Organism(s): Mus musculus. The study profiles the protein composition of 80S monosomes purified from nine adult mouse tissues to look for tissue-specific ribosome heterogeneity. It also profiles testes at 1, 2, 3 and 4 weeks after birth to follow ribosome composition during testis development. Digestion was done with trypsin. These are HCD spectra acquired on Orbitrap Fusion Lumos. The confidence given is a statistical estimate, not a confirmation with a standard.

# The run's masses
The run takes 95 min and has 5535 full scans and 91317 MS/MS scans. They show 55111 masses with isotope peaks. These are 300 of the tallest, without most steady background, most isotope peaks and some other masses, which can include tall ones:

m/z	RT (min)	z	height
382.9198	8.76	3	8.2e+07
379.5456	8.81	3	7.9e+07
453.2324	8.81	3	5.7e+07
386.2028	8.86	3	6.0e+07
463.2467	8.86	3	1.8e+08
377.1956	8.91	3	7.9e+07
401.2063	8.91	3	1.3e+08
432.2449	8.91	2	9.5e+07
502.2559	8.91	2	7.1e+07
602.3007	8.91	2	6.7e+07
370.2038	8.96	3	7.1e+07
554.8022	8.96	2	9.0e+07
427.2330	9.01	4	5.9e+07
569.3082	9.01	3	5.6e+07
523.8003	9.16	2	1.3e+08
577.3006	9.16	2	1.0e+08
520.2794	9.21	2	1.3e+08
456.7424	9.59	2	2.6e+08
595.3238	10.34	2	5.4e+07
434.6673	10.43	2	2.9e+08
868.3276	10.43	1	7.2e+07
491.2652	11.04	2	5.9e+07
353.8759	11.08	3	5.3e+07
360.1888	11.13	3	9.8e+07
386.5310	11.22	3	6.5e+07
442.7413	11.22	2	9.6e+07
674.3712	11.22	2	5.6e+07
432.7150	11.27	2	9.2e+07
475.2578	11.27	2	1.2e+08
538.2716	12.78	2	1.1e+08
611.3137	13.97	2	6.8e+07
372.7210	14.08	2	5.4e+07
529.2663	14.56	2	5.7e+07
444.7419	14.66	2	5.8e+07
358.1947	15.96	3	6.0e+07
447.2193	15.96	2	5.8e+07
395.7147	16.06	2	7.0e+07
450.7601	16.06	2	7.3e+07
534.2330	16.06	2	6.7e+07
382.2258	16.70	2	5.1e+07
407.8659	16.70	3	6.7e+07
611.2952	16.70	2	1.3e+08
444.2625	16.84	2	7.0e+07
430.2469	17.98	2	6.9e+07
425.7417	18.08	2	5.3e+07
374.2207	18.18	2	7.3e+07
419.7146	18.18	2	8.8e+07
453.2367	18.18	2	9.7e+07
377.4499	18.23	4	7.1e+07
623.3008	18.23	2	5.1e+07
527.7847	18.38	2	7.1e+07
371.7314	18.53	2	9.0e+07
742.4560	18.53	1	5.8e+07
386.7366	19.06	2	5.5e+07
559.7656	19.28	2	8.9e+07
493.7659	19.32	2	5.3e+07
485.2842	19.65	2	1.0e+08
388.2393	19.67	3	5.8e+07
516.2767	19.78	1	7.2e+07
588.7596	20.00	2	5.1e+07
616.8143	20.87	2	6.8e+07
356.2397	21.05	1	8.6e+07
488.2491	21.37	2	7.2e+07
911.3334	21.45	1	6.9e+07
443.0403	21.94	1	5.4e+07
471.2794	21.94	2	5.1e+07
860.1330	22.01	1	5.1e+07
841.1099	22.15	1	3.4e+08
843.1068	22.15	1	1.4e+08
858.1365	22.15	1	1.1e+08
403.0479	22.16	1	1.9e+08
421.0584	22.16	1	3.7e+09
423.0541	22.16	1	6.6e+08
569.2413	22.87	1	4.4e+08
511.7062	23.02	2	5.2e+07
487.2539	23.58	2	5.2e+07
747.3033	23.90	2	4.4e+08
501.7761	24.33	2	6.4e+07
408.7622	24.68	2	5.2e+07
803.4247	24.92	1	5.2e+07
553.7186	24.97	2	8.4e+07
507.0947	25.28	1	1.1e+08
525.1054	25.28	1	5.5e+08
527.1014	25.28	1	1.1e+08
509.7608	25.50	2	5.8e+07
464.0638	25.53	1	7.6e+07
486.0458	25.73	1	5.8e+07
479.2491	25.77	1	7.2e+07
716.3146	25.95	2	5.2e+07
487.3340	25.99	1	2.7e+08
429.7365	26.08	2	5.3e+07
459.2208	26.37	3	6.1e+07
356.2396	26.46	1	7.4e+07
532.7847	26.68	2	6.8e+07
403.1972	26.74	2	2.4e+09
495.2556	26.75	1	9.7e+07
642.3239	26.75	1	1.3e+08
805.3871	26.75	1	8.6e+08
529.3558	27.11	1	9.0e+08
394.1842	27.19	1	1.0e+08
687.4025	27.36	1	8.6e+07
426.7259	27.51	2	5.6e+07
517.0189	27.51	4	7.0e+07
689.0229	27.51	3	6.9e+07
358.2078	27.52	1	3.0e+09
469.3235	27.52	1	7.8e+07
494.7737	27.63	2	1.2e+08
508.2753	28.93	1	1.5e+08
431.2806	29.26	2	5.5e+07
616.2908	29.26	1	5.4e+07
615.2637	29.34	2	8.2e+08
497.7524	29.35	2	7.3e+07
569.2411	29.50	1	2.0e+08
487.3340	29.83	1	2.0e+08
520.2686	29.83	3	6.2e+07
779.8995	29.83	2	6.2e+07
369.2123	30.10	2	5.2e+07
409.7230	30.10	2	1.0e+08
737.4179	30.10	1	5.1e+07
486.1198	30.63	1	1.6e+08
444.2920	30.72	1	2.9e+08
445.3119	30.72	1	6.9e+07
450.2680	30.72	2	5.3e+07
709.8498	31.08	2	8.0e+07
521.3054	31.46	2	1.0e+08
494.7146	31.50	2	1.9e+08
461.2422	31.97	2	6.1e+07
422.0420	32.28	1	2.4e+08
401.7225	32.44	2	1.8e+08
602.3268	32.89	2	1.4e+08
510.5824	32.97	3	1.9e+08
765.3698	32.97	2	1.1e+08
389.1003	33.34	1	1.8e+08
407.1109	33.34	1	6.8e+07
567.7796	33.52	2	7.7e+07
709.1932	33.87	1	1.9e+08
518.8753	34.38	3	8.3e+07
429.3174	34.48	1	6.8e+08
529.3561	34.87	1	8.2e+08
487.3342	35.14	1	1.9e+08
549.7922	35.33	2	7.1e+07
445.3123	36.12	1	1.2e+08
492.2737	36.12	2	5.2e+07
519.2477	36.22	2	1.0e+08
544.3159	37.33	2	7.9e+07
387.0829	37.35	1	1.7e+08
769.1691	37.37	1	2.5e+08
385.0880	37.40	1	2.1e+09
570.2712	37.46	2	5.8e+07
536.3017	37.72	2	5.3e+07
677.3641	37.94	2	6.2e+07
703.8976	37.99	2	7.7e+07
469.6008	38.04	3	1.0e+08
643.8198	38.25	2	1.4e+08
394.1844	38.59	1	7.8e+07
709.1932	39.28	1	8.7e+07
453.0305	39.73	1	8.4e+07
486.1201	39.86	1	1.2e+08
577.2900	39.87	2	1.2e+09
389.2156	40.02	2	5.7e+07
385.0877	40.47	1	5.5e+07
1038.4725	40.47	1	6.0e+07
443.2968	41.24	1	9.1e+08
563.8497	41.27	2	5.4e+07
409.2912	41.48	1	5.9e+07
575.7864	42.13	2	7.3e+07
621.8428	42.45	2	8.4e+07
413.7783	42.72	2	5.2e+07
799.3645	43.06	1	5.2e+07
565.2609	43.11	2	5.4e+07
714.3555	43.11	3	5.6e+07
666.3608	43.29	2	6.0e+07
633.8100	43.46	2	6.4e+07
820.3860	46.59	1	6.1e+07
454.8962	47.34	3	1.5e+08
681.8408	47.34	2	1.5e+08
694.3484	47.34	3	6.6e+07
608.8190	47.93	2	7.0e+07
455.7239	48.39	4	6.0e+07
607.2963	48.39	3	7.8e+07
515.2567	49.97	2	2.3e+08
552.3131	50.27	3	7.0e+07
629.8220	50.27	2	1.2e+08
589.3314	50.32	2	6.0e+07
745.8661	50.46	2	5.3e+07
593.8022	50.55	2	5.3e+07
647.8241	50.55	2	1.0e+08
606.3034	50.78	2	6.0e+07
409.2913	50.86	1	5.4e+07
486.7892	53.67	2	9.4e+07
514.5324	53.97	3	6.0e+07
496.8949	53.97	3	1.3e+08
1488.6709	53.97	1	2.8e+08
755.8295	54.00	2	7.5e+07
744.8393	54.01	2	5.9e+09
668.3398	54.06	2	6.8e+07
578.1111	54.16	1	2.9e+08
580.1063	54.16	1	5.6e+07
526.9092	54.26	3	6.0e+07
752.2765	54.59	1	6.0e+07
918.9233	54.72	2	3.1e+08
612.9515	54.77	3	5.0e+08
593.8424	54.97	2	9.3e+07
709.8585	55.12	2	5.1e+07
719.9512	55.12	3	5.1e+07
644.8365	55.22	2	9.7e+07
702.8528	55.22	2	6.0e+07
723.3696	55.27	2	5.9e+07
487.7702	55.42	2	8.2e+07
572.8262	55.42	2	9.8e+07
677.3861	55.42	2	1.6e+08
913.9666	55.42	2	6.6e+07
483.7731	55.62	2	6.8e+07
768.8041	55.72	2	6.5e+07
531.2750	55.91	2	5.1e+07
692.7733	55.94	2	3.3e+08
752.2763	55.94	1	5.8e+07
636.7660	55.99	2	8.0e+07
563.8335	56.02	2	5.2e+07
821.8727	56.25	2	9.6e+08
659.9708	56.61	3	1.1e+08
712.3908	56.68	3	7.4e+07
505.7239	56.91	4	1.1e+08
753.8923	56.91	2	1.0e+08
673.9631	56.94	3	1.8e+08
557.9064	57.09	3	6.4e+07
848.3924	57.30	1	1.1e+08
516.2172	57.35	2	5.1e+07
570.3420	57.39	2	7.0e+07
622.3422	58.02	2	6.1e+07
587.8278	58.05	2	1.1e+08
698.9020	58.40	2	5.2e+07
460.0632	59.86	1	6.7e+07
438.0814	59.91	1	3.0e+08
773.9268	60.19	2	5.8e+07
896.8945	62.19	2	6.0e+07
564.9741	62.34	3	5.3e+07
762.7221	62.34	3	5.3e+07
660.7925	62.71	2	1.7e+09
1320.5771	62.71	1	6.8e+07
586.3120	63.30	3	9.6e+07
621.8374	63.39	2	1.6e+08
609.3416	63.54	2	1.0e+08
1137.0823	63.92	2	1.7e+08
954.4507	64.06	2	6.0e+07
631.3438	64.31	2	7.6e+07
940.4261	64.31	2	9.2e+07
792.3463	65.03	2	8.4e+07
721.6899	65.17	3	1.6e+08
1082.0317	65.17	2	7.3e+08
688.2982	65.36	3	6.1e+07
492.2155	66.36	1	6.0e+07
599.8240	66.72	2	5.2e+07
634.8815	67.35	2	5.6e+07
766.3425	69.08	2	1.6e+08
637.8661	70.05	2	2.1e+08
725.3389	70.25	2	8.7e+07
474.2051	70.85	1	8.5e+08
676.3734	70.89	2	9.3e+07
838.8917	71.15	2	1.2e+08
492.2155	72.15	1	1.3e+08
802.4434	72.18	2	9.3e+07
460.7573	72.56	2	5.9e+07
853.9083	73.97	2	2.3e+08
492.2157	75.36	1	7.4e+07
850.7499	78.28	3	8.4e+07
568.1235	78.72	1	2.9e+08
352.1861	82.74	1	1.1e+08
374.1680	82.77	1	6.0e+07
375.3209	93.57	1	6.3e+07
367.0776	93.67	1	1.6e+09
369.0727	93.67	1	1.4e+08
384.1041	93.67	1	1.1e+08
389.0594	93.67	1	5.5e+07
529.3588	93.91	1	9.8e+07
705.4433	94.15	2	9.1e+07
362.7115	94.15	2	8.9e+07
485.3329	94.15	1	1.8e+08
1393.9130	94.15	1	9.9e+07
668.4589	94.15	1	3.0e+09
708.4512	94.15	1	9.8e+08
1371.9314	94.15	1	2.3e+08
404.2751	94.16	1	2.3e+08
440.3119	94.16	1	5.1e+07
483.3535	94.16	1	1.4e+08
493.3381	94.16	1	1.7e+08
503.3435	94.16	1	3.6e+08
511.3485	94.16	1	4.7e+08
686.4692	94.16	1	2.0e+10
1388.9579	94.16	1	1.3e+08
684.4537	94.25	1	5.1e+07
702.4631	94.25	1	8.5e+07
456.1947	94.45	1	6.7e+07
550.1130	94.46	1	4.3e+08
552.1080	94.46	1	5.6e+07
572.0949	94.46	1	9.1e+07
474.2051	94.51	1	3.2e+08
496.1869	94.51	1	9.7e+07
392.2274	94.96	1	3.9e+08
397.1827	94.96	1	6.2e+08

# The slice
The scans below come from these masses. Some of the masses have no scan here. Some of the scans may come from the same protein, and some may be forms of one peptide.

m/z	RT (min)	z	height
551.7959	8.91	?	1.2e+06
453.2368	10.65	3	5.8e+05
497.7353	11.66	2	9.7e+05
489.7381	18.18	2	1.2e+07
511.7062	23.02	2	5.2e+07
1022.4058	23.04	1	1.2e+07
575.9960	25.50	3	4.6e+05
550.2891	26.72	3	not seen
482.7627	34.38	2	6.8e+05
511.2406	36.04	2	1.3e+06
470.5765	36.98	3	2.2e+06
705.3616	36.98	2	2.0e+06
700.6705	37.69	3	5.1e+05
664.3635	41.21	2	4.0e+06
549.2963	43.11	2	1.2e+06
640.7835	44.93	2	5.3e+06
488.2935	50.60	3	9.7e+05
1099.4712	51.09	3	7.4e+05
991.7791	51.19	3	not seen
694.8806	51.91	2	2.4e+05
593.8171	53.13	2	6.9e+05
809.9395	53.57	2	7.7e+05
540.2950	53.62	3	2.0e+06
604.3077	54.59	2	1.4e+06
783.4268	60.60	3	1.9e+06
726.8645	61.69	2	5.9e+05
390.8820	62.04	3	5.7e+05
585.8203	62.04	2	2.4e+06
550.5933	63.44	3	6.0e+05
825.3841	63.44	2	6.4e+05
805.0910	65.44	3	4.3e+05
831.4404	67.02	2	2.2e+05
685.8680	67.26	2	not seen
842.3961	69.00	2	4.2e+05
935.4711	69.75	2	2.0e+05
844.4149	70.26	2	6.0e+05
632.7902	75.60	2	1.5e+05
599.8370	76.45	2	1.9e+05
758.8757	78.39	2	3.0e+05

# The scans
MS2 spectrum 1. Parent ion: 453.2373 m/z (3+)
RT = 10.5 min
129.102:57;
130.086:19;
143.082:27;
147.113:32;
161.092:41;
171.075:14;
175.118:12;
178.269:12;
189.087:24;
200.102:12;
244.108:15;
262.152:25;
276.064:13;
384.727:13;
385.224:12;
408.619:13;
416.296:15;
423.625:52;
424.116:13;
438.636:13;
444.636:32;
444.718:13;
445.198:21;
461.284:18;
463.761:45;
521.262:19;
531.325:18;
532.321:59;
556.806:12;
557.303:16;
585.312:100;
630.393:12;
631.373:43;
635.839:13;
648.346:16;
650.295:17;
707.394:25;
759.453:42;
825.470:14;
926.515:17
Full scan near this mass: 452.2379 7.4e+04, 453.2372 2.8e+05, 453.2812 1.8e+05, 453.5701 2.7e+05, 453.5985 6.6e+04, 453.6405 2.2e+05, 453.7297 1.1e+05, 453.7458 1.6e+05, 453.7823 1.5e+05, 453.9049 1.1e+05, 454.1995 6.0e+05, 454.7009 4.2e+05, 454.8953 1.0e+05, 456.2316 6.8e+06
Call: STGWTGHVAGTRK (99%)
Marked peaks:
585.312  y11++
532.321  y5
129.102  y1-H2O
463.761  y9++
161.092  a2
147.113  y1
189.087  b2
130.086  y1-NH3
461.284  y4
926.515  y9
557.303  y10++ M+1
244.108  internal GW
171.075  b2-H2O
825.470  y8
635.839  y12++
384.727  y7++
556.806  y10++

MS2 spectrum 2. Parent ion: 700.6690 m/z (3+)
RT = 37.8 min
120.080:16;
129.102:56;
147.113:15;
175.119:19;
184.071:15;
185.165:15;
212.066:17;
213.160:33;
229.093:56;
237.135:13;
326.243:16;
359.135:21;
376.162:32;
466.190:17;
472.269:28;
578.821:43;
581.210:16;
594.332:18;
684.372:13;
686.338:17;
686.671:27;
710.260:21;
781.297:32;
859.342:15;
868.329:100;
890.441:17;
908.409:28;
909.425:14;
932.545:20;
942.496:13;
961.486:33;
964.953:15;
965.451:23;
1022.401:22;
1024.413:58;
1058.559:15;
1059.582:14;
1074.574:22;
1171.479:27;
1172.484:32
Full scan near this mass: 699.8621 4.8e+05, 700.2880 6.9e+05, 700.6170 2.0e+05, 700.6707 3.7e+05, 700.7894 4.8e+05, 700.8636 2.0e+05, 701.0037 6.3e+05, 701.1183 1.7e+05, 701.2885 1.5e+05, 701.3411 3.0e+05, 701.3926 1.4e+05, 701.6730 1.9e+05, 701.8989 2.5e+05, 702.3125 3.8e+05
Call: unidentified

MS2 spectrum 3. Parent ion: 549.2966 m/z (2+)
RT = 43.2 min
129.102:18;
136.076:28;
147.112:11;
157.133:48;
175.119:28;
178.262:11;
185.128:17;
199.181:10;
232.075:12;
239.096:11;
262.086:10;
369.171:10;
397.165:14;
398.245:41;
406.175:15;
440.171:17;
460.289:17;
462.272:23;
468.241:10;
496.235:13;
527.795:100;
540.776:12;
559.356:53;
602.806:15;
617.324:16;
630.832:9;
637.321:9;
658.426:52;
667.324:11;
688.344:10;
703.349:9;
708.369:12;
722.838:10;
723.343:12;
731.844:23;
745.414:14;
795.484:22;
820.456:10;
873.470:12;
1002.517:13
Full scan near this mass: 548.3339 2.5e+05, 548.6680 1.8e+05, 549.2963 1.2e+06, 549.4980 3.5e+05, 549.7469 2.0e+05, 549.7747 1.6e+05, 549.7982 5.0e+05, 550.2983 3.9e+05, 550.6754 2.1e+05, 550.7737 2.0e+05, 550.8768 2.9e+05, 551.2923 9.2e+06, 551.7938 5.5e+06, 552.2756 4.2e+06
Call: (carb)-MGAHVVLTAR (90%)
Marked peaks:
559.356  y5
658.426  y6
398.245  y7++
175.119  y1
462.272  y9++
795.484  y7
460.289  y4
440.171  b4
232.075  b2

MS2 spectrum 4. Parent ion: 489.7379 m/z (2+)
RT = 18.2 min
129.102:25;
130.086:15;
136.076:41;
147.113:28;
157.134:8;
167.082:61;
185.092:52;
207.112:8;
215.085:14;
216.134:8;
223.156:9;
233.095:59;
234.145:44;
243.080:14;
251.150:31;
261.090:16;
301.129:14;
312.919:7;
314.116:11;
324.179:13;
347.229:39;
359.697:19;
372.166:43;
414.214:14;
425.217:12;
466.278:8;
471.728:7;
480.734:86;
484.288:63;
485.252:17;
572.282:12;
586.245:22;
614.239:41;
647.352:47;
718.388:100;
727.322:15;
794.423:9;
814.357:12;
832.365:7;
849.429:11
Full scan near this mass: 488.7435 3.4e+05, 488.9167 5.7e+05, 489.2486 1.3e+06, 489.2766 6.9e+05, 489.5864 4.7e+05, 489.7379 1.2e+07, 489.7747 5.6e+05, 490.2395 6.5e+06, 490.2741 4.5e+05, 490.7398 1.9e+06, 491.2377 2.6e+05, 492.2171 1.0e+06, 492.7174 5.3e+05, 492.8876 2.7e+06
Call: EMAYHLSK (99%)
Marked peaks:
718.388  y6
480.734  p-H2O++
484.288  y4
233.095  a2
647.352  y5
234.145  y2
372.166  internal AYH
614.239  b5-H2O
136.076  Imm-Y
347.229  y3
251.150  internal HL
147.113  y1
129.102  y1-H2O
359.697  y6++
485.252  internal AYHL
261.090  b2
130.086  y1-NH3
727.322  b6-H2O
301.129  internal YH
243.080  b2-H2O
414.214  internal YHL
324.179  y5++
814.357  b7-H2O
425.217  y7++
849.429  y7
314.116  b3-H2O
223.156  internal HL-CO
466.278  y4-H2O
216.134  y2-H2O
832.365  b7

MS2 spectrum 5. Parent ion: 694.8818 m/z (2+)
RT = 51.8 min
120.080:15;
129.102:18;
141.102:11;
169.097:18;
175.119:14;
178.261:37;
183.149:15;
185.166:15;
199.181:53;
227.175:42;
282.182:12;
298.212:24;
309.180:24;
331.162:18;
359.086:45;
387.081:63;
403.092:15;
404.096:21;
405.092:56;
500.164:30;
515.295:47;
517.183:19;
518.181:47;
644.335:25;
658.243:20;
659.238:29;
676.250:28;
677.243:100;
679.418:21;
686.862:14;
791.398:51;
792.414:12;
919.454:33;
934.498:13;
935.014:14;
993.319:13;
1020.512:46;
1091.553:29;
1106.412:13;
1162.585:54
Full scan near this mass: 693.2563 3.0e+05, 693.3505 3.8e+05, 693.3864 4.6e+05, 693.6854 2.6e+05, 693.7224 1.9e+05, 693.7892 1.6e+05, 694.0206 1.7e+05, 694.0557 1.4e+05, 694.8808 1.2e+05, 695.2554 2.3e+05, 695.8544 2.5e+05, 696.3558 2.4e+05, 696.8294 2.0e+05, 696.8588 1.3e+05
Call: ILAATQFEPTAAR (99%)
Marked peaks:
1162.585  y11
199.181  a2
791.398  y7
515.295  y5
1020.512  y9
227.175  b2
919.454  y8
1091.553  y10
644.335  y6
298.212  b3
120.080  Imm-F
175.119  y1

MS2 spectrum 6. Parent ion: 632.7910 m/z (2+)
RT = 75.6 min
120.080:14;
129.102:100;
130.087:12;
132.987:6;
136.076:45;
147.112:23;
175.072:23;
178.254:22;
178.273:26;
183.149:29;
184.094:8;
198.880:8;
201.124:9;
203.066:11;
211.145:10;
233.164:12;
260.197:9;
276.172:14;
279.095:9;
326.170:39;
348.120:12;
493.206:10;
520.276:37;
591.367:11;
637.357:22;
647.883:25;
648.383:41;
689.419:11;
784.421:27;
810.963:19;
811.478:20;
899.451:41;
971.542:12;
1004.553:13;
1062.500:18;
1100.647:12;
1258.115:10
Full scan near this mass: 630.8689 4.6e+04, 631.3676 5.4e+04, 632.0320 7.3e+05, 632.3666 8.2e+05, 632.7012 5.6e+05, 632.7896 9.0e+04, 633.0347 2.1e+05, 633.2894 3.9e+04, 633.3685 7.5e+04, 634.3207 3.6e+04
Call: DSYDFFTEIK (99%)
Marked peaks:
129.102  y1-H2O
136.076  Imm-Y
899.451  y7
784.421  y6
175.072  a2
147.112  y1
637.357  y5
1062.500  y8
120.080  Imm-F
130.087  y1-NH3
348.120  b3-H2O
203.066  b2
260.197  y2

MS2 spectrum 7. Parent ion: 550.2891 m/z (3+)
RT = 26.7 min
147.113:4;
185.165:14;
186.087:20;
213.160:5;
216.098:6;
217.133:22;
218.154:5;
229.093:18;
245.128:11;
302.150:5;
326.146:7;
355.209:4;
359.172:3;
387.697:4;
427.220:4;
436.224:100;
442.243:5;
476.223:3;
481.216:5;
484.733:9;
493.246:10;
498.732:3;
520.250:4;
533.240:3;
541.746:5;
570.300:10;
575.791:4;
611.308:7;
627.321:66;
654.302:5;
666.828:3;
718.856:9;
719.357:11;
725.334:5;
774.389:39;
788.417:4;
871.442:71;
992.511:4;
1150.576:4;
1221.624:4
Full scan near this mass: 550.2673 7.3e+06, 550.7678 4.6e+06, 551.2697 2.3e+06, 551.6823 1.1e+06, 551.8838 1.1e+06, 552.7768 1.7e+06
Call: LVSQAGTGFSFNHKR (90%)
Marked peaks:
185.165  a2
719.357  y13++ M+1
718.856  y13++
611.308  y11++
213.160  b2
788.417  y6
575.791  y10++
992.511  y8
1221.624  y11
1150.576  y10
666.828  y12-NH3++

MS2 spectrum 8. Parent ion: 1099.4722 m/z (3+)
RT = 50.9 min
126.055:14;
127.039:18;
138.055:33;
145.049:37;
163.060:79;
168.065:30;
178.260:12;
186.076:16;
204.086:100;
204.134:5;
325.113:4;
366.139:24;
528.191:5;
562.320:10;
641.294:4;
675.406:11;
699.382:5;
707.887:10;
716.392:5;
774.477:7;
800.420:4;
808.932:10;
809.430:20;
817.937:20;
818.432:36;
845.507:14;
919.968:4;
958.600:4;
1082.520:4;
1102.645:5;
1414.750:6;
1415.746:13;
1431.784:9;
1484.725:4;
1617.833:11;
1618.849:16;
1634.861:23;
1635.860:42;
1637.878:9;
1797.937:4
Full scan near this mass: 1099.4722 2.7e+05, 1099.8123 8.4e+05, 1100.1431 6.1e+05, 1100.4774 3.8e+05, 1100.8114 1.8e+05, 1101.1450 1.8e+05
Call: QSN(HexNAc2Hex9)GSIAVISSLAGK (90%)
Marked peaks:
204.086  HexNAc
1635.860  Y1 M+1
818.432  Y1++ M+1
138.055  HexNAc fragment
168.065  HexNAc-2H2O
366.139  HexHexNAc
1634.861  Y1
817.937  Y1++
186.076  HexNAc-H2O
845.507  y9
675.406  y7
562.320  y6
1431.784  Y0
774.477  y8
528.191  Hex2HexNAc
204.134  y2
716.392  Y0++
1102.645  y12
641.294  b7-NH3
958.600  y10

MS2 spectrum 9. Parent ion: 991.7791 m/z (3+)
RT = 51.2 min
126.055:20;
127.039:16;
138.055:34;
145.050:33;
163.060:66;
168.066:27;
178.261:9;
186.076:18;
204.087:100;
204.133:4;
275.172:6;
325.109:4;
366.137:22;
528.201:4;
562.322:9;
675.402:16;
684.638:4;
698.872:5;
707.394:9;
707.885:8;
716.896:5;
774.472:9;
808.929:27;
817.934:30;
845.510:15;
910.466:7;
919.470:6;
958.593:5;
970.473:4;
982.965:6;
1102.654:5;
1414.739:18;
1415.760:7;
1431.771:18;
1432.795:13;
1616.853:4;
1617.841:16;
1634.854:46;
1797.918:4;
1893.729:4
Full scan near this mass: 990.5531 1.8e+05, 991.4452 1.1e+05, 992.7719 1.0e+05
Call: QSN(HexNAc2Hex7)GSIAVISSLAGK at M+1 (90%)
Marked peaks:
204.087  HexNAc
1634.854  Y1
138.055  HexNAc fragment
817.934  Y1++
168.066  HexNAc-2H2O
366.137  HexHexNAc
1431.771  Y0
186.076  HexNAc-H2O
675.402  y7
845.510  y9
774.472  y8
562.322  y6
275.172  y3
919.470  Y2++
958.593  y10
1102.654  y12
204.133  y2
528.201  Hex2HexNAc

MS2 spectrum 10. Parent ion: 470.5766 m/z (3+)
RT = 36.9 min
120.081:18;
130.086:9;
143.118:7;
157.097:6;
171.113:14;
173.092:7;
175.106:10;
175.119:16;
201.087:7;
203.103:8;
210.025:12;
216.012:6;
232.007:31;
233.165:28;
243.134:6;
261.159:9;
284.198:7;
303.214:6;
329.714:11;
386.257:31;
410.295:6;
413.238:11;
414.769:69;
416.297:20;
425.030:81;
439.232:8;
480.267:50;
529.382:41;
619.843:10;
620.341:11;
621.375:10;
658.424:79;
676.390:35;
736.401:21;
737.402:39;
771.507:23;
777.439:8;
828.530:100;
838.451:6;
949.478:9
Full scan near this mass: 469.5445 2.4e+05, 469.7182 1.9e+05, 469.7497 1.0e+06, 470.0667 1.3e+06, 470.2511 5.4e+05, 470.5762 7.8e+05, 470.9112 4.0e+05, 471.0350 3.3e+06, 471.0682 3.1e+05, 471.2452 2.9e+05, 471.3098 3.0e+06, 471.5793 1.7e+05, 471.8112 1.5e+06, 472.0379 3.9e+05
Call: LFAEGDTPVPHAR (99%)
Marked peaks:
480.267  y4
676.390  y6
233.165  a2
120.081  Imm-F
175.119  y1
261.159  b2
949.478  y9
777.439  y7

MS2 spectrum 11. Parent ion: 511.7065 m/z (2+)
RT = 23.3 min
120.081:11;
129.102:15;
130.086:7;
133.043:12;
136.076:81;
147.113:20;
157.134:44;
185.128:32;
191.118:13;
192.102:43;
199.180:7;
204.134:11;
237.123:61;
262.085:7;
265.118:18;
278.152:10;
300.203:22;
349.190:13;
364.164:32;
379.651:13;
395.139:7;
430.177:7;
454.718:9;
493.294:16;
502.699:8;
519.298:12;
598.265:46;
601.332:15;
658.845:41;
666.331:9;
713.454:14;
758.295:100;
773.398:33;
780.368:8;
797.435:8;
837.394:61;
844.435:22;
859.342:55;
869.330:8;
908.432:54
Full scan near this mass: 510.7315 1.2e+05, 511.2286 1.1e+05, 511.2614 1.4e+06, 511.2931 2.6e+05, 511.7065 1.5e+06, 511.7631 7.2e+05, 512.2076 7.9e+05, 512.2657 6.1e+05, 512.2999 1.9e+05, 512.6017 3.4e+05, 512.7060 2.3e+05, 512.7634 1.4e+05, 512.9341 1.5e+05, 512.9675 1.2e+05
Call: YTC(cam)SFC(cam)GK (99%)
Marked peaks:
758.295  y6
136.076  Imm-Y
237.123  a2
859.342  y7
598.265  y5
364.164  y3
147.113  y1
265.118  b2
129.102  y1-H2O
379.651  y6++
133.043  Imm-C(cam)
204.134  y2
120.081  Imm-F
502.699  p-H2O++
395.139  internal C(cam)SF
262.085  internal TC(cam)
130.086  y1-NH3
430.177  y7++
Probable second peptide in the scan: IAGNM(ox)GLAMK (2+), giving b2 185.128, y2 278.152, y3 349.190, y5 519.298, y6 666.331, y7 780.368, y8 837.394, y9 908.432

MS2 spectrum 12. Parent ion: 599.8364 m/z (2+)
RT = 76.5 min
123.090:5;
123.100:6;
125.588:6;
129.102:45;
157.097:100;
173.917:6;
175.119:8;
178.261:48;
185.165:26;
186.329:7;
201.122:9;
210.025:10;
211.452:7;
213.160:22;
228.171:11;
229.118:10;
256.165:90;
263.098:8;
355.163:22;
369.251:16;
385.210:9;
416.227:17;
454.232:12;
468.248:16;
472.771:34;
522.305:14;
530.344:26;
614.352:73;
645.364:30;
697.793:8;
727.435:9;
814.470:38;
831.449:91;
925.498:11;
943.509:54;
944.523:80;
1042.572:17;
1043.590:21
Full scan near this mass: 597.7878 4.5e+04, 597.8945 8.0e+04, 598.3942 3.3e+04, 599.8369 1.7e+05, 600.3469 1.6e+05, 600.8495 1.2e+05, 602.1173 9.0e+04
Call: (carb)-LVESLPQEIK (85%)
Marked peaks:
157.097  b1
256.165  b2
614.352  y5
943.509  y8
129.102  a1
814.470  y7
355.163  internal PQE
1042.572  y9
468.248  internal LPQE
454.232  b4-H2O
925.498  y8-H2O
228.171  a2
229.118  internal VE
727.435  y6
385.210  b3
201.122  internal SL

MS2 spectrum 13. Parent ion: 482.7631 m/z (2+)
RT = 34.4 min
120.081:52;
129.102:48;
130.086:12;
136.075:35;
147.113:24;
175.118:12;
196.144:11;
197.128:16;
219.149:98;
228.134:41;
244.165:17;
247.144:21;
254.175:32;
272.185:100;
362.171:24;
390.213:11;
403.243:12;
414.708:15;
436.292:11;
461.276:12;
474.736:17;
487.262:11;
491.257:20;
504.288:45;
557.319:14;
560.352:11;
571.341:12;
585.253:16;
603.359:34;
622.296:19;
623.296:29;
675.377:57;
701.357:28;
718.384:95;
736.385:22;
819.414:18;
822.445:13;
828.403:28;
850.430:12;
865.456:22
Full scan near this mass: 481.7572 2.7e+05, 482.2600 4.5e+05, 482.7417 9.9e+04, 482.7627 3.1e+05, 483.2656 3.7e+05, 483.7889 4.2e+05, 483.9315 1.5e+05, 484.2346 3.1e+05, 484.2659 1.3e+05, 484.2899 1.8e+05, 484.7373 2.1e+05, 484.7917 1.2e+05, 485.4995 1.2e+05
Call: VFDVTK(carb)GR (90%)
Marked peaks:
219.149  a2
718.384  y6
120.081  Imm-F
504.288  y4
603.359  y5
701.357  y6-NH3
362.171  b3
865.456  y7
247.144  b2
403.243  y3
175.118  y1
487.262  y4-NH3

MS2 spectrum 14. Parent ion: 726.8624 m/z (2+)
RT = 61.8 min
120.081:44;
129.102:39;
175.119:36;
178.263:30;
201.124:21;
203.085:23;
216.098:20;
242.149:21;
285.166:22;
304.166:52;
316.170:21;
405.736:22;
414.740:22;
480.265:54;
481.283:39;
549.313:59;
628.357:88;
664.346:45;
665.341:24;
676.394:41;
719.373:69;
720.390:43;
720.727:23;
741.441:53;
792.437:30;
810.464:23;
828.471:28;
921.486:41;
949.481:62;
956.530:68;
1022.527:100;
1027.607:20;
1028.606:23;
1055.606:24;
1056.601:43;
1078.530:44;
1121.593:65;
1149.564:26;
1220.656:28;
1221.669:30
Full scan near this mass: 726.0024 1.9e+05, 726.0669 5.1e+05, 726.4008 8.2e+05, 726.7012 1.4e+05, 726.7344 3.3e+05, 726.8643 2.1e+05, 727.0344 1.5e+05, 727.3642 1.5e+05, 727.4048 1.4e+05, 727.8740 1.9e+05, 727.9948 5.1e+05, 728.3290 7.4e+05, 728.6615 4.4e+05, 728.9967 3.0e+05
Relative to scan 10, this peptide measures about 43.00 Da heavier. Recurring here: scan 10's y1, y4, y6 and y9. Shifted by that mass: scan 10's b2 to 304.166.
Call: (carb)-LFAEGDTPVPHAR (75%)
Marked peaks:
949.481  y9
480.265  y4
304.166  b2
1078.530  y10
120.081  Imm-F
676.394  y6
129.102  a1
175.119  y1
1149.564  y11

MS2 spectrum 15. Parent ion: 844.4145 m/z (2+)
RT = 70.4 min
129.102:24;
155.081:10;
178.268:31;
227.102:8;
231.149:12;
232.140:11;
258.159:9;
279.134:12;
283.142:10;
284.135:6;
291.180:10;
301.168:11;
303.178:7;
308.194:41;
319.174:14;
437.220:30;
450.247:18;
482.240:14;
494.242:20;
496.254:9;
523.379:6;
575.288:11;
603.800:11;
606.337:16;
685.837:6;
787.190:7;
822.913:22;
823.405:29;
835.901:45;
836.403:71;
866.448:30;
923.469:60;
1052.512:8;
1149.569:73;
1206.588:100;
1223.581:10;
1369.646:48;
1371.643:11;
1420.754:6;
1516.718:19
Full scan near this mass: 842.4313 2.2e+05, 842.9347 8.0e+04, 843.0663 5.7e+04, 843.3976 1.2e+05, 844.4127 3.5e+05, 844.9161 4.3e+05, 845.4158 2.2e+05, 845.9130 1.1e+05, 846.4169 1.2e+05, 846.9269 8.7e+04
Call: (carb)-KFYGPEGPYGVFAGR (50%); else K(carb)FYGPEGPYGVFAGR (40%)
Localization is not certain.
Marked peaks under the best match:
1206.588  y12
1149.569  y11
836.403  p-NH3++ M+1
923.469  y9
1369.646  y13
835.901  p-NH3++
866.448  y8
1516.718  y14
450.247  y4
606.337  y6
319.174  b2
482.240  b3
603.800  y12++
301.168  b2-H2O
232.140  y2
575.288  y11++
155.081  internal GP
291.180  a2
227.102  internal PE
1052.512  y10
303.178  y3

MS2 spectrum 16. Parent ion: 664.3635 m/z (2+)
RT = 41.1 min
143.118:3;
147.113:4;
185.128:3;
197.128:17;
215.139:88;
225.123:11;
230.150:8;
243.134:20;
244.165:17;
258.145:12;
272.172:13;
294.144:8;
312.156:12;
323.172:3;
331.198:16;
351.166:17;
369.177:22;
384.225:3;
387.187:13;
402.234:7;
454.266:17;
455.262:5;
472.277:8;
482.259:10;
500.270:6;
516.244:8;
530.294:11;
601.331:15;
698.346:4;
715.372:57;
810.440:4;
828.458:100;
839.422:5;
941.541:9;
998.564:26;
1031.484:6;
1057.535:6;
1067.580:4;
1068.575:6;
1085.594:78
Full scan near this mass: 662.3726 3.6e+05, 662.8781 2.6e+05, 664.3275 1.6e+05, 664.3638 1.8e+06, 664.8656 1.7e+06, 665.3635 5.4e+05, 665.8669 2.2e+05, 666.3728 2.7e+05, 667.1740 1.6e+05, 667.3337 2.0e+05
Call: EISGIINAQASPK (99%)
Marked peaks:
828.458  y8
215.139  a2
1085.594  y11
715.372  y7
998.564  y10
369.177  b4-H2O
243.134  b2
244.165  y2
331.198  y3
601.331  y6
387.187  b4
258.145  internal ISG
312.156  b3-H2O
530.294  y5
225.123  b2-H2O
482.259  b5-H2O
941.541  y9
472.277  a5
402.234  y4
1068.575  y11-NH3
500.270  b5
810.440  y8-H2O
1067.580  y11-H2O
147.113  y1
698.346  y7-NH3
384.225  y4-H2O

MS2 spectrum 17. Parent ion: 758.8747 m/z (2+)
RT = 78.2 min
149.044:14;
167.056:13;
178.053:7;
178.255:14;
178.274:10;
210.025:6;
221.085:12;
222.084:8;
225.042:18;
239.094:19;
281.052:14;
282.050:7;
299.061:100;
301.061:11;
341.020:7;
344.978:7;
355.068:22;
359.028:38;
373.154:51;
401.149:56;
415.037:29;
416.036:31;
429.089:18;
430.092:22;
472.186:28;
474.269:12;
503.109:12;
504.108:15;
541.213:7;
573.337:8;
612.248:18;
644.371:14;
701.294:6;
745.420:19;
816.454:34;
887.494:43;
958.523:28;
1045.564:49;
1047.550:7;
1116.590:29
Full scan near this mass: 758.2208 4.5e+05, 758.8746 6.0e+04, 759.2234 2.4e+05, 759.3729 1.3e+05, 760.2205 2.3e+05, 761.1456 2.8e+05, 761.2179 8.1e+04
Call: C(pyrocam)SGIASAAATAVEVAR (70%)
Marked peaks:
401.149  b4
373.154  a4
1045.564  y11
887.494  y9
816.454  y8
1116.590  y12
472.186  b5
958.523  y10
745.420  y7
612.248  b7-H2O
644.371  y6
474.269  y4
573.337  y5
541.213  b6-H2O
701.294  b8

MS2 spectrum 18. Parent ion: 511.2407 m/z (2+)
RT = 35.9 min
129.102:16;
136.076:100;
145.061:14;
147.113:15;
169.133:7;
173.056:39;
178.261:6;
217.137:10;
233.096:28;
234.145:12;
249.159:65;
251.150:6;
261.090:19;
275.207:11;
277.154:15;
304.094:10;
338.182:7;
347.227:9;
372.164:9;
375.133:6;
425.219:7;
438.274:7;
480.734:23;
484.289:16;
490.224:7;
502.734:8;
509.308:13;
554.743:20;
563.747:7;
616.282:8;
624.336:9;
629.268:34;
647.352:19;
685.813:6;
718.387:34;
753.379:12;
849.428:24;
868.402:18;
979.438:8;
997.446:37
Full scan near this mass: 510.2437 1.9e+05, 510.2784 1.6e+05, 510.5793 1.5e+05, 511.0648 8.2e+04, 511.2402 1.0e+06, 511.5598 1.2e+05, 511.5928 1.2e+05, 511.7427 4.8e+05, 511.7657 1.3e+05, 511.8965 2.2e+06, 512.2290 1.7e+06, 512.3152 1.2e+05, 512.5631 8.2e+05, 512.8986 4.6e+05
Against scan 4, the neutral mass is about 43.01 Da heavier. Recurring here: that scan's y1, y2, y3, y4, y5, y6, y7 and y7++. Shifted by that mass: that scan's b2 to 304.094.
Call: (carb)-EMAYHLSK (90%)
Marked peaks:
136.076  Imm-Y
173.056  b1
718.387  y6
849.428  y7
647.352  y5
484.289  y4
129.102  y1-H2O
147.113  y1
145.061  a1
234.145  y2
304.094  b2
347.227  y3
372.164  internal AYH
502.734  p-NH3++
338.182  internal HLS
425.219  y7++
375.133  b3
251.150  internal HL

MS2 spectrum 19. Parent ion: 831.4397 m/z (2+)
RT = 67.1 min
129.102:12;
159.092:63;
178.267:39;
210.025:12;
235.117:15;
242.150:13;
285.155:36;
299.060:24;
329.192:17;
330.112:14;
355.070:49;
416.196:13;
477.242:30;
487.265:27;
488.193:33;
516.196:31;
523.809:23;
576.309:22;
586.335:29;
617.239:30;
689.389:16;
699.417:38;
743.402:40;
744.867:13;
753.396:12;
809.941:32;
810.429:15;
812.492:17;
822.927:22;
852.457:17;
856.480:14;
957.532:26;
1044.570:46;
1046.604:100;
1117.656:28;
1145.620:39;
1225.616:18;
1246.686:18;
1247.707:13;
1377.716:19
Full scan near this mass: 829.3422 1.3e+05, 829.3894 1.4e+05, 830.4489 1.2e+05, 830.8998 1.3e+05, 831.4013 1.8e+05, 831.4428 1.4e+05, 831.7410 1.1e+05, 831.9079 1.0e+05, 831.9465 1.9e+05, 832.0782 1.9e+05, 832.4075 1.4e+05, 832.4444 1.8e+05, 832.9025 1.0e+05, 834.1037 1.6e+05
Call: (carb)-LQMEAPHIIVGTPGR (80%)
Marked peaks:
1046.604  y10
699.417  y7
285.155  b2
586.335  y6
1117.656  y11
487.265  y5
523.809  y10++
822.927  p-NH3++
1377.716  y13
1246.686  y12
329.192  y3
812.492  y8
416.196  b3
753.396  y14++
129.102  a1

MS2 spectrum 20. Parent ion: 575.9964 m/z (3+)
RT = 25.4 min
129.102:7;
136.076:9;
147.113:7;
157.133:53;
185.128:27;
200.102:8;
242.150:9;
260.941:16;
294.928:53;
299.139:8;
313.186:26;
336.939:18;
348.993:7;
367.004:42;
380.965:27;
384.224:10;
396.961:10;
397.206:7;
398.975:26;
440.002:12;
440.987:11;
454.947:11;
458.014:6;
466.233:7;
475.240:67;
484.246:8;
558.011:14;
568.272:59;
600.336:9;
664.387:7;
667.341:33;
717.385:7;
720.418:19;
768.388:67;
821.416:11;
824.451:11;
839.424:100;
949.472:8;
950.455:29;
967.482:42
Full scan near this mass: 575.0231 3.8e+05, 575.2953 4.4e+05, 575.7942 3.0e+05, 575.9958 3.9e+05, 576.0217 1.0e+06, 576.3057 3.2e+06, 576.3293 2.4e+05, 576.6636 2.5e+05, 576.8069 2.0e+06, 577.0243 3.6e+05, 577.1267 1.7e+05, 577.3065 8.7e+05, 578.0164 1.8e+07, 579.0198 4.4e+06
Call: VAEVKGPAHHLLLGER (60%)
Marked peaks:
600.336  y11++
664.387  y12++
Probable second peptide in the scan: ALQATVGNSYK (2+), giving y1 147.113, b2 185.128, b3 313.186, b4 384.224, y3 397.206, y5 568.272, y6 667.341, y7 768.388, y8 839.424, y9 967.482

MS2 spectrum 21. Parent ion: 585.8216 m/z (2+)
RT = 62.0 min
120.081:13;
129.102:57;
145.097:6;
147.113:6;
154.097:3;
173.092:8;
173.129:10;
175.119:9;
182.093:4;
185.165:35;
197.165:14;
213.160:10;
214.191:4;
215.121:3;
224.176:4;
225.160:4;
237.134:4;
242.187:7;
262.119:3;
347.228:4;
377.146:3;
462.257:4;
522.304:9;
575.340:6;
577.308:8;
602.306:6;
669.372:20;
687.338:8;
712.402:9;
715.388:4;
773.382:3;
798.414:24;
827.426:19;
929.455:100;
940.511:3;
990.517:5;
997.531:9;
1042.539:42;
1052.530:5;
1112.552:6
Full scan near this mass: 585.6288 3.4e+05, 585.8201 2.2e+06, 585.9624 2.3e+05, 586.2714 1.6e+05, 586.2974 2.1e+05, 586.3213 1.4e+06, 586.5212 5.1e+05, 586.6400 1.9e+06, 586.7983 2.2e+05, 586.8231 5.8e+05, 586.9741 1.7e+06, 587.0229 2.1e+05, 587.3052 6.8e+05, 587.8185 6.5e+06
Call: KIMEFFSLR (99%)
Marked peaks:
929.455  y7
1042.539  y8
798.414  y6
669.372  y5
120.081  Imm-F
175.119  y1
522.304  y4
577.308  p-NH3++
242.187  b2
214.191  a2
225.160  b2-NH3
224.176  b2-H2O

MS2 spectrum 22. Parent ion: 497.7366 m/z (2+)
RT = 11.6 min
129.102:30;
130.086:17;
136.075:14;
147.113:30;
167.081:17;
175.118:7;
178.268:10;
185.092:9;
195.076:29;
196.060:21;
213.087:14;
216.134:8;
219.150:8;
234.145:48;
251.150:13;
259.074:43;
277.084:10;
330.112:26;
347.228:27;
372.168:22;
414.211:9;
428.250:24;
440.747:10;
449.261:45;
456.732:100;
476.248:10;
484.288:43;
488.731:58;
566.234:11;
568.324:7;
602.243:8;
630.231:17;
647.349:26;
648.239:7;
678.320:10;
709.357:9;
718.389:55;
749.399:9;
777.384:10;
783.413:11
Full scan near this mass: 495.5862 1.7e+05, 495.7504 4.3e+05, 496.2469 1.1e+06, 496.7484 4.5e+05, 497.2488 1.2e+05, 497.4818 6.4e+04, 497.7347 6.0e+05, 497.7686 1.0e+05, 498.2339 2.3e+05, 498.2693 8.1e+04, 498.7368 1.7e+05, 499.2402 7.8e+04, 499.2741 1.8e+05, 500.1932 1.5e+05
Against scan 4, this peptide measures about 16.00 Da heavier. Recurring here: that scan's y1, y2, y3, y4, y5 and y6. Moved by the same mass: that scan's b2 to 277.084.
Call: EM(ox)AYHLSK (99%)
Marked peaks:
488.731  p-H2O++
718.389  y6
234.145  y2
259.074  b2-H2O
484.288  y4
129.102  y1-H2O
147.113  y1
347.228  y3
330.112  b3-H2O
647.349  y5
372.168  b6-H2O++
130.086  y1-NH3
630.231  b5-H2O
213.087  b2-CH4SO
136.075  Imm-Y
251.150  internal HL
277.084  b2
414.211  internal YHL
216.134  y2-H2O
648.239  b5

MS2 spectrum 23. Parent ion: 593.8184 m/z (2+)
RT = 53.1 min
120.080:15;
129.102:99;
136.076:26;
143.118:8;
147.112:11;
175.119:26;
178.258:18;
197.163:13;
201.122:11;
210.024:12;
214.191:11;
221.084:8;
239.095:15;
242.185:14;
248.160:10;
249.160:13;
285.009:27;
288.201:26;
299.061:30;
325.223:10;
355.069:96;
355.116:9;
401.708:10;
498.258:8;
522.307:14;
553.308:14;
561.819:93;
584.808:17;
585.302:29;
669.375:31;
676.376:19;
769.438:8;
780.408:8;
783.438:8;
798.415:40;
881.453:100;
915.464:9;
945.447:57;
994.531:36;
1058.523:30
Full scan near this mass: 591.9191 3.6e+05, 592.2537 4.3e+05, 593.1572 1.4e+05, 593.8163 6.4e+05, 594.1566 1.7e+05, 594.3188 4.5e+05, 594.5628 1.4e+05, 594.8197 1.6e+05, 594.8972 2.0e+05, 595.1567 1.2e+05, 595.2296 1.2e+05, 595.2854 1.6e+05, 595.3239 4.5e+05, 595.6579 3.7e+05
Relative to scan 21, the neutral mass is about 15.99 Da heavier. Shared peaks include scan 21's b2, y1, y4, y5 and y6. Moved by the same mass: that scan's y7 to 945.447, y8 to 1058.523.
Call: KIM(ox)EFFSLR (99%)
Marked peaks:
881.453  y7-CH4SO
561.819  p-CH4SO++
945.447  y7
798.415  y6
994.531  y8-CH4SO
669.375  y5
1058.523  y8
585.302  p-NH3++
175.119  y1
288.201  y2
584.808  p-H2O++
120.080  Imm-F
522.307  y4
242.185  b2
214.191  a2
325.223  b3-CH4SO
780.408  y6-H2O
498.258  b8-NH3++

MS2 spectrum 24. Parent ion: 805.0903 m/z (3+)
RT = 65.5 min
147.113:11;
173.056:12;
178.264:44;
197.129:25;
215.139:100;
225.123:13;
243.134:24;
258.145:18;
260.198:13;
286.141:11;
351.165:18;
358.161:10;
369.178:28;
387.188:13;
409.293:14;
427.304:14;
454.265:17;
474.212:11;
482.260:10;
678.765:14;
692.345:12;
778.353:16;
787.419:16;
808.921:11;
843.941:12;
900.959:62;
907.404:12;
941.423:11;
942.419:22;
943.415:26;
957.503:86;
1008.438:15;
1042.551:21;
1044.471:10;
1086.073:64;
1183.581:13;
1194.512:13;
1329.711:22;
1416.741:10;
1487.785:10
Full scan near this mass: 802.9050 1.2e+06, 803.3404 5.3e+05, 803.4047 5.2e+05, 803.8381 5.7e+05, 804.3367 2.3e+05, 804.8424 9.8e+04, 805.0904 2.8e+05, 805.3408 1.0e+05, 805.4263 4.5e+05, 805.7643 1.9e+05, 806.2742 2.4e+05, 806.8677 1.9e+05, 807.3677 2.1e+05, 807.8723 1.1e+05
Compared with scan 16, this peptide measures about 1085.54 Da heavier. Recurring here: scan 16's b2, b4 and y1. Moved by the same mass: scan 16's y2 to 1329.711 (y11 here), y3 to 1416.741 (y12 here), y4 to 1487.785 (y13 here).
Call: EISGIINAQASPKEEC(cam)ALEIIK (99%)
Marked peaks:
215.139  a2
957.503  y17++
1086.073  y20++
900.959  y16++
369.178  b4-H2O
243.134  b2
1329.711  y11
1042.551  y19++
258.145  internal KE
387.188  b4
260.198  y2
225.123  b2-H2O
843.941  y15++
147.113  y1
1416.741  y12
1487.785  y13
482.260  b5-H2O

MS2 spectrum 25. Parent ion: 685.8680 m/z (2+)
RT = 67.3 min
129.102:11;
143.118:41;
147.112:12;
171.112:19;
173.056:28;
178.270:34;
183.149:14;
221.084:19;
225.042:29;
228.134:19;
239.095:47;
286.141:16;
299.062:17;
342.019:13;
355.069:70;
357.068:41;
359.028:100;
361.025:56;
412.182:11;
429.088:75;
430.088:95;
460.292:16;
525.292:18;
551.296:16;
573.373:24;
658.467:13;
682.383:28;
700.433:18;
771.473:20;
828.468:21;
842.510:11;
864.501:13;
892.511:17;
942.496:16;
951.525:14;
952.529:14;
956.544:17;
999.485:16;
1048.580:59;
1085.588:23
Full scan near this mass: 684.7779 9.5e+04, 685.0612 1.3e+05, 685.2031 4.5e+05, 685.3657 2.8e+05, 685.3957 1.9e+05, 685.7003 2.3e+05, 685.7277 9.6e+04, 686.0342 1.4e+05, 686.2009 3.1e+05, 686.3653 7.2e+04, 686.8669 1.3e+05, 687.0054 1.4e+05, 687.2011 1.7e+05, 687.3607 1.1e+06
Call: (carb)-EISGIINAQASPK (35%)
Marked peaks:
173.056  b1
1085.588  y11
828.468  y8
286.141  b2
147.112  y1
129.102  y1-H2O
412.182  b4-H2O

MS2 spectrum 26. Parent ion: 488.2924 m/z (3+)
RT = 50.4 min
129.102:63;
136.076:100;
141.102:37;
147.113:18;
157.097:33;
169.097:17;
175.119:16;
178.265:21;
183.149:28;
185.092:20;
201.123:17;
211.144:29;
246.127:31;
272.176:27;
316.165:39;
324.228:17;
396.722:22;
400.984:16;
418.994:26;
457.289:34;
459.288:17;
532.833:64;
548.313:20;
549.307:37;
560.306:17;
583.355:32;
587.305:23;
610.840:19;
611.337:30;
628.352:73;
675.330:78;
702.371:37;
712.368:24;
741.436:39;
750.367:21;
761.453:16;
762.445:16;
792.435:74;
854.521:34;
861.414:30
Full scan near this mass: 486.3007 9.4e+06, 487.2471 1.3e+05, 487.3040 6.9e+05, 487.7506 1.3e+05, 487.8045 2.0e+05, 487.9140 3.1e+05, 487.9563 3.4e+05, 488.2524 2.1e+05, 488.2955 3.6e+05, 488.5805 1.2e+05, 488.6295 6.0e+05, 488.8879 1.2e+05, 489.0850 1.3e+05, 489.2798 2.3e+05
Call: SPLTPILLGNPGRK (90%)
Marked peaks:
628.352  y6
532.833  y10++
129.102  y1-H2O
741.436  y7
457.289  y4
854.521  y8
157.097  a2
583.355  y11++
185.092  b2
147.113  y1
324.228  internal PIL
459.288  y13+++

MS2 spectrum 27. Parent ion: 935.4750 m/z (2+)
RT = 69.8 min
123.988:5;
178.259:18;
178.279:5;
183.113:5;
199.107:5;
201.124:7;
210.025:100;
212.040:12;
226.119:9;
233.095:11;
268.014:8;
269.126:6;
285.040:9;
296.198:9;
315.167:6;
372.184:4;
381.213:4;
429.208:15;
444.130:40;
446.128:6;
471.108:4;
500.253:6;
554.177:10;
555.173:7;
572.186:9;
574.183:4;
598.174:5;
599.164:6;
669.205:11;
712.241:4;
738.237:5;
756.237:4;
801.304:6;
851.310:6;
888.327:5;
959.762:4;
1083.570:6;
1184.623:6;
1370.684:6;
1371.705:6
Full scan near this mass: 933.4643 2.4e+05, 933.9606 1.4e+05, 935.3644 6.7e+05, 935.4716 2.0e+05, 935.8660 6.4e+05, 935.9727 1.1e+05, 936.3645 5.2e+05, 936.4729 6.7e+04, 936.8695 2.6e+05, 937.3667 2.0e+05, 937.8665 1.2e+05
Call: (carb)-TVAGGAWTYNTTSAVTVK (35%)
Marked peaks:
429.208  b5
226.119  b2-H2O
500.253  b6
315.167  b3
1083.570  y10
1370.684  y12
1184.623  y11
372.184  b4

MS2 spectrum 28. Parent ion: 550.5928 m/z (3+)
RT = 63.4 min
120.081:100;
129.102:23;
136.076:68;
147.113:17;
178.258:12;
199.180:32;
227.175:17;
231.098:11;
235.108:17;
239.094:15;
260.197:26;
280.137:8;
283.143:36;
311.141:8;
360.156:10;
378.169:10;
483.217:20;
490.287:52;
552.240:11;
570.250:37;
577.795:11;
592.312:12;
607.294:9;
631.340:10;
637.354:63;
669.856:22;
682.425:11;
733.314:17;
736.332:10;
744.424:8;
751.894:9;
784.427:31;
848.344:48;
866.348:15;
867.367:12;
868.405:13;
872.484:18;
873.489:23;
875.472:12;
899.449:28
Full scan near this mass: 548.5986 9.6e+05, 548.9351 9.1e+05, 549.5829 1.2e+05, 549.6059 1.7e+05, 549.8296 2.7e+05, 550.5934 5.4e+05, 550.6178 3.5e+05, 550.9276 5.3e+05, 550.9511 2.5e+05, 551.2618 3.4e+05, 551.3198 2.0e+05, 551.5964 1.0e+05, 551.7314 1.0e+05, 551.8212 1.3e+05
Compared with scan 6, this peptide measures about 385.19 Da heavier. The peaks in common include that scan's y1, y2, y5, y6 and y7.
Call: EGAKDSYDFFTEIK (90%)
Marked peaks:
120.081  Imm-F
136.076  Imm-Y
637.354  y5
490.287  y4
848.344  b8-H2O
570.250  b6-H2O
784.427  y6
899.449  y7
260.197  y2
129.102  y1-H2O
483.217  b5-H2O
733.314  b7-H2O
147.113  y1
866.348  b8
231.098  internal TE
360.156  internal FTE-H2O
378.169  internal FTE

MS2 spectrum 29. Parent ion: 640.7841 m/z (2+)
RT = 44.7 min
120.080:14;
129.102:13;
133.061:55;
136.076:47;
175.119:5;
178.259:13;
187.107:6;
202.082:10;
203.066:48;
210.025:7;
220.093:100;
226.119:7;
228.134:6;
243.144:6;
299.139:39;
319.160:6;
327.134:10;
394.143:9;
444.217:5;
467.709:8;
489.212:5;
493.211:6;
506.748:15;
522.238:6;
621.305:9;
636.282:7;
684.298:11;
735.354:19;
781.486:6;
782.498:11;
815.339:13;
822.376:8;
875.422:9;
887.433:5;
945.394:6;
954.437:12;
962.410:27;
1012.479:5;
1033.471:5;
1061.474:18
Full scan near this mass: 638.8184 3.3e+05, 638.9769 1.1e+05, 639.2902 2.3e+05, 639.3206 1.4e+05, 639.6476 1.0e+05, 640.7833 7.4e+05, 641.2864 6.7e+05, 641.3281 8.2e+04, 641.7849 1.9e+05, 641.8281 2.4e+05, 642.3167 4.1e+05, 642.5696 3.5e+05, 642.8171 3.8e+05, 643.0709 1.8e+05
Call: YYNKDMFVSN (99%)
Marked peaks:
220.093  y2
133.061  y1
203.066  y2-NH3
136.076  Imm-Y
299.139  a2
962.410  b7
1061.474  b8
120.080  Imm-F
815.339  b6
954.437  y8
684.298  b5
327.134  b2
202.082  y2-H2O
394.143  internal DMF
822.376  y7-H2O
243.144  internal NK
319.160  y3
493.211  internal DMFV
187.107  internal VS
522.238  b8-H2O++
489.212  internal NKDM

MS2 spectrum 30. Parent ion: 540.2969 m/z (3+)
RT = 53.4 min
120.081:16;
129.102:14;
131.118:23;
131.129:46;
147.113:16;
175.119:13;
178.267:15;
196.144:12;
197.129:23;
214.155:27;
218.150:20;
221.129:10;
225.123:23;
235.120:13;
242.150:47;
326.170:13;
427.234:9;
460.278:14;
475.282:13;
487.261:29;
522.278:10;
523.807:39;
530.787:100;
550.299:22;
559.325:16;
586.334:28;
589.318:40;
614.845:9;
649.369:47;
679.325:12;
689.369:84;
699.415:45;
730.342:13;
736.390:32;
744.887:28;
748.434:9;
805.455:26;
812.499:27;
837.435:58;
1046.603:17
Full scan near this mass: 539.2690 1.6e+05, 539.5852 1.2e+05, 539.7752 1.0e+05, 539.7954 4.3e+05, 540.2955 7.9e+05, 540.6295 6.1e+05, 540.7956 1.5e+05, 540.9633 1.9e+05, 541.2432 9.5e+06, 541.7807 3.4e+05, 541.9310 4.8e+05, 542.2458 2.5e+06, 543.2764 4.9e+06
Call: LQMEAPHIIVGTPGR (99%)
Marked peaks:
689.369  y13++
242.150  b2
699.415  y7
523.807  y10++
487.261  y5
586.334  y6
744.887  y14-NH3++
214.155  a2
812.499  y8
225.123  b2-NH3
1046.603  y10
559.325  y11++
235.120  internal PH
175.119  y1
475.282  y9++
614.845  y12-H2O++
Probable second peptide in the scan: DGTGVVEFVR (2+), giving y4 550.299, y5 649.369, y6 748.434, y7 805.455

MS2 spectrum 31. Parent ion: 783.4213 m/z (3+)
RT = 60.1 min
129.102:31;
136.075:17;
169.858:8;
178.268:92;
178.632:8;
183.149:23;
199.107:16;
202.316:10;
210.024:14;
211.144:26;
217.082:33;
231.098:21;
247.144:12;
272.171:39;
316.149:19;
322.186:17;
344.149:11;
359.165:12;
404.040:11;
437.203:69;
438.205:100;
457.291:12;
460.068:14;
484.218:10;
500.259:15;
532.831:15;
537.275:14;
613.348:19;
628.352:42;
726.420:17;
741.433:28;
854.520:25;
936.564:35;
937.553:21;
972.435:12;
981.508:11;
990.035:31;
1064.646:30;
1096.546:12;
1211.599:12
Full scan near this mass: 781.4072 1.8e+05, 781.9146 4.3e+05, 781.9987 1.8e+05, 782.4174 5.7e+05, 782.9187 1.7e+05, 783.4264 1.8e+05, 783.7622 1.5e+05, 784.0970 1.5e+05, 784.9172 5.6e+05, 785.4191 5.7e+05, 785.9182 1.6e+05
Call: SEVYYDKSPLTPILLGNPGRK at M+1 (90%)
Marked peaks:
628.352  y6
217.082  b2
129.102  y1-H2O
1064.646  y10
741.433  y7
854.520  y8
316.149  b3
136.075  Imm-Y
532.831  y10++
972.435  b8
457.291  y4

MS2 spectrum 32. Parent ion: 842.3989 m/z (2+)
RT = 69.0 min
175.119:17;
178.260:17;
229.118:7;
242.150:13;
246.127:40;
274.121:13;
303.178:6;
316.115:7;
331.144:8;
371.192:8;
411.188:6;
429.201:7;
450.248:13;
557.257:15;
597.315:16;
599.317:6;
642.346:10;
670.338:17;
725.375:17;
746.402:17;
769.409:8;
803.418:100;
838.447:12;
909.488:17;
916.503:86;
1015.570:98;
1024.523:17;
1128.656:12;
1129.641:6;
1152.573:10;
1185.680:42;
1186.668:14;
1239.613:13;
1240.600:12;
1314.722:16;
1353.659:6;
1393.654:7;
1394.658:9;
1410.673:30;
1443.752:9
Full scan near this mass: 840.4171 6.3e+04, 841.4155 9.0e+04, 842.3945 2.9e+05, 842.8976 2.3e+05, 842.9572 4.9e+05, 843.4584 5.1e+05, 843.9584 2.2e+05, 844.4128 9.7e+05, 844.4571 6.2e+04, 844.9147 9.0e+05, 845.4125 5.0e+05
Call: C(cam)LGNSQDALQFFQR (99%)
Marked peaks:
246.127  a2
1410.673  y12
725.375  y5
1024.523  y8
909.488  y7
175.119  y1
597.315  y4
274.121  b2
1239.613  y10
450.248  y3
838.447  y6
1152.573  y9
1394.658  y12-NH3 M+1
331.144  b3
1393.654  y12-NH3
303.178  y2
1353.659  y11

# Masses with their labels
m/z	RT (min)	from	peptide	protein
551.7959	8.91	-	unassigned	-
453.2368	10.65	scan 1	STGWTGHVAGTRK	Qprt
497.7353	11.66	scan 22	EM(ox)AYHLSK	Hsd11b1
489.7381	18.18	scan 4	EMAYHLSK	Hsd11b1
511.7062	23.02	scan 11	YTC(cam)SFC(cam)GK	Rpl37a
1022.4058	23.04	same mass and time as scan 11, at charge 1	YTC(cam)SFC(cam)GK	Rpl37a
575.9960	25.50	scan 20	VAEVKGPAHHLLLGER (uncertain)	Qprt, if the peptide is right
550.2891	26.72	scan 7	LVSQAGTGFSFNHKR	Mrpl33
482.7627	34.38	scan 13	VFDVTK(carb)GR	Pgrmc1
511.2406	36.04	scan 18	(carb)-EMAYHLSK	Hsd11b1
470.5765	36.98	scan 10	LFAEGDTPVPHAR	Qprt
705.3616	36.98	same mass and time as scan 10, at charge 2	LFAEGDTPVPHAR	Qprt
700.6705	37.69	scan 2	unassigned	-
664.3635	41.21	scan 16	EISGIINAQASPK	Hsd11b1
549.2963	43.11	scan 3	(carb)-MGAHVVLTAR	Hsd11b1
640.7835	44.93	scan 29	YYNKDMFVSN	Hsd11b1
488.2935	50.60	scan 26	SPLTPILLGNPGRK	Hsd11b1
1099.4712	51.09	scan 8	QSN(HexNAc2Hex9)GSIAVISSLAGK	Hsd11b1
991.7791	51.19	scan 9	QSN(HexNAc2Hex7)GSIAVISSLAGK at M+1	Hsd11b1
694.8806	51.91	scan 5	ILAATQFEPTAAR	Erap1
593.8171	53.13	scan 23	KIM(ox)EFFSLR	Hsd11b1
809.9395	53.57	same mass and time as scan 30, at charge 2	LQMEAPHIIVGTPGR	Eif4a1
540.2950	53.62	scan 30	LQMEAPHIIVGTPGR	Eif4a1
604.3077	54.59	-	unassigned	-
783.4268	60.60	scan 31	SEVYYDKSPLTPILLGNPGRK at M+1	Hsd11b1
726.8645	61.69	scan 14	(carb)-LFAEGDTPVPHAR (uncertain)	Qprt, if the peptide is right
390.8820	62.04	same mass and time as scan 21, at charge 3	KIMEFFSLR	Hsd11b1
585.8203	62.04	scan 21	KIMEFFSLR	Hsd11b1
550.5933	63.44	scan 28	EGAKDSYDFFTEIK	Aldh8a1
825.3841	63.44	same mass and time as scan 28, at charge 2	EGAKDSYDFFTEIK	Aldh8a1
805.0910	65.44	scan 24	EISGIINAQASPKEEC(cam)ALEIIK	Hsd11b1
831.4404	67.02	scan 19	(carb)-LQMEAPHIIVGTPGR (uncertain)	Eif4a1, if the peptide is right
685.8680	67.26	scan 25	(carb)-EISGIINAQASPK (only a guess)	Hsd11b1, if the peptide is right
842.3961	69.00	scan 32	C(cam)LGNSQDALQFFQR	Ttc39c
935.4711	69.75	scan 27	(carb)-TVAGGAWTYNTTSAVTVK (only a guess)	Rpl37a, if the peptide is right
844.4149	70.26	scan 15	(carb)-KFYGPEGPYGVFAGR (site uncertain)	Pgrmc1
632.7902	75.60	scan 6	DSYDFFTEIK	Aldh8a1
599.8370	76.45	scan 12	(carb)-LVESLPQEIK	Mrpl12
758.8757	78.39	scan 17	C(pyrocam)SGIASAAATAVEVAR (uncertain)	Qprt, if the peptide is right

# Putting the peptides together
- Scans 1 and 10: 2 peptides of Nicotinate-nucleotide pyrophosphorylase [carboxylating] (Qprt, Q91X91). These scans cover residues 127-139 and 285-297 of its 299 residues. Scans 14, 17 and 20 may belong here too.
- Scans 3, 4, 8, 9, 16, 18, 21, 22, 23, 24, 26, 29 and 31: 9 peptides of 11-beta-hydroxysteroid dehydrogenase 1 (Hsd11b1, P50172). These scans cover residues 49-66, 160-174, 226-247 and 254-292 of its 292 residues. Scan 25 may belong here too.
- Scans 6 and 28: 2 peptides of 2-aminomuconic semialdehyde dehydrogenase (Aldh8a1, Q8BH00). These scans cover residues 468-481 of its 487 residues.
- Scans 13 and 15: 2 peptides of Membrane-associated progesterone receptor component 1 (Pgrmc1, O55022). These scans cover residues 97-119 of its 195 residues.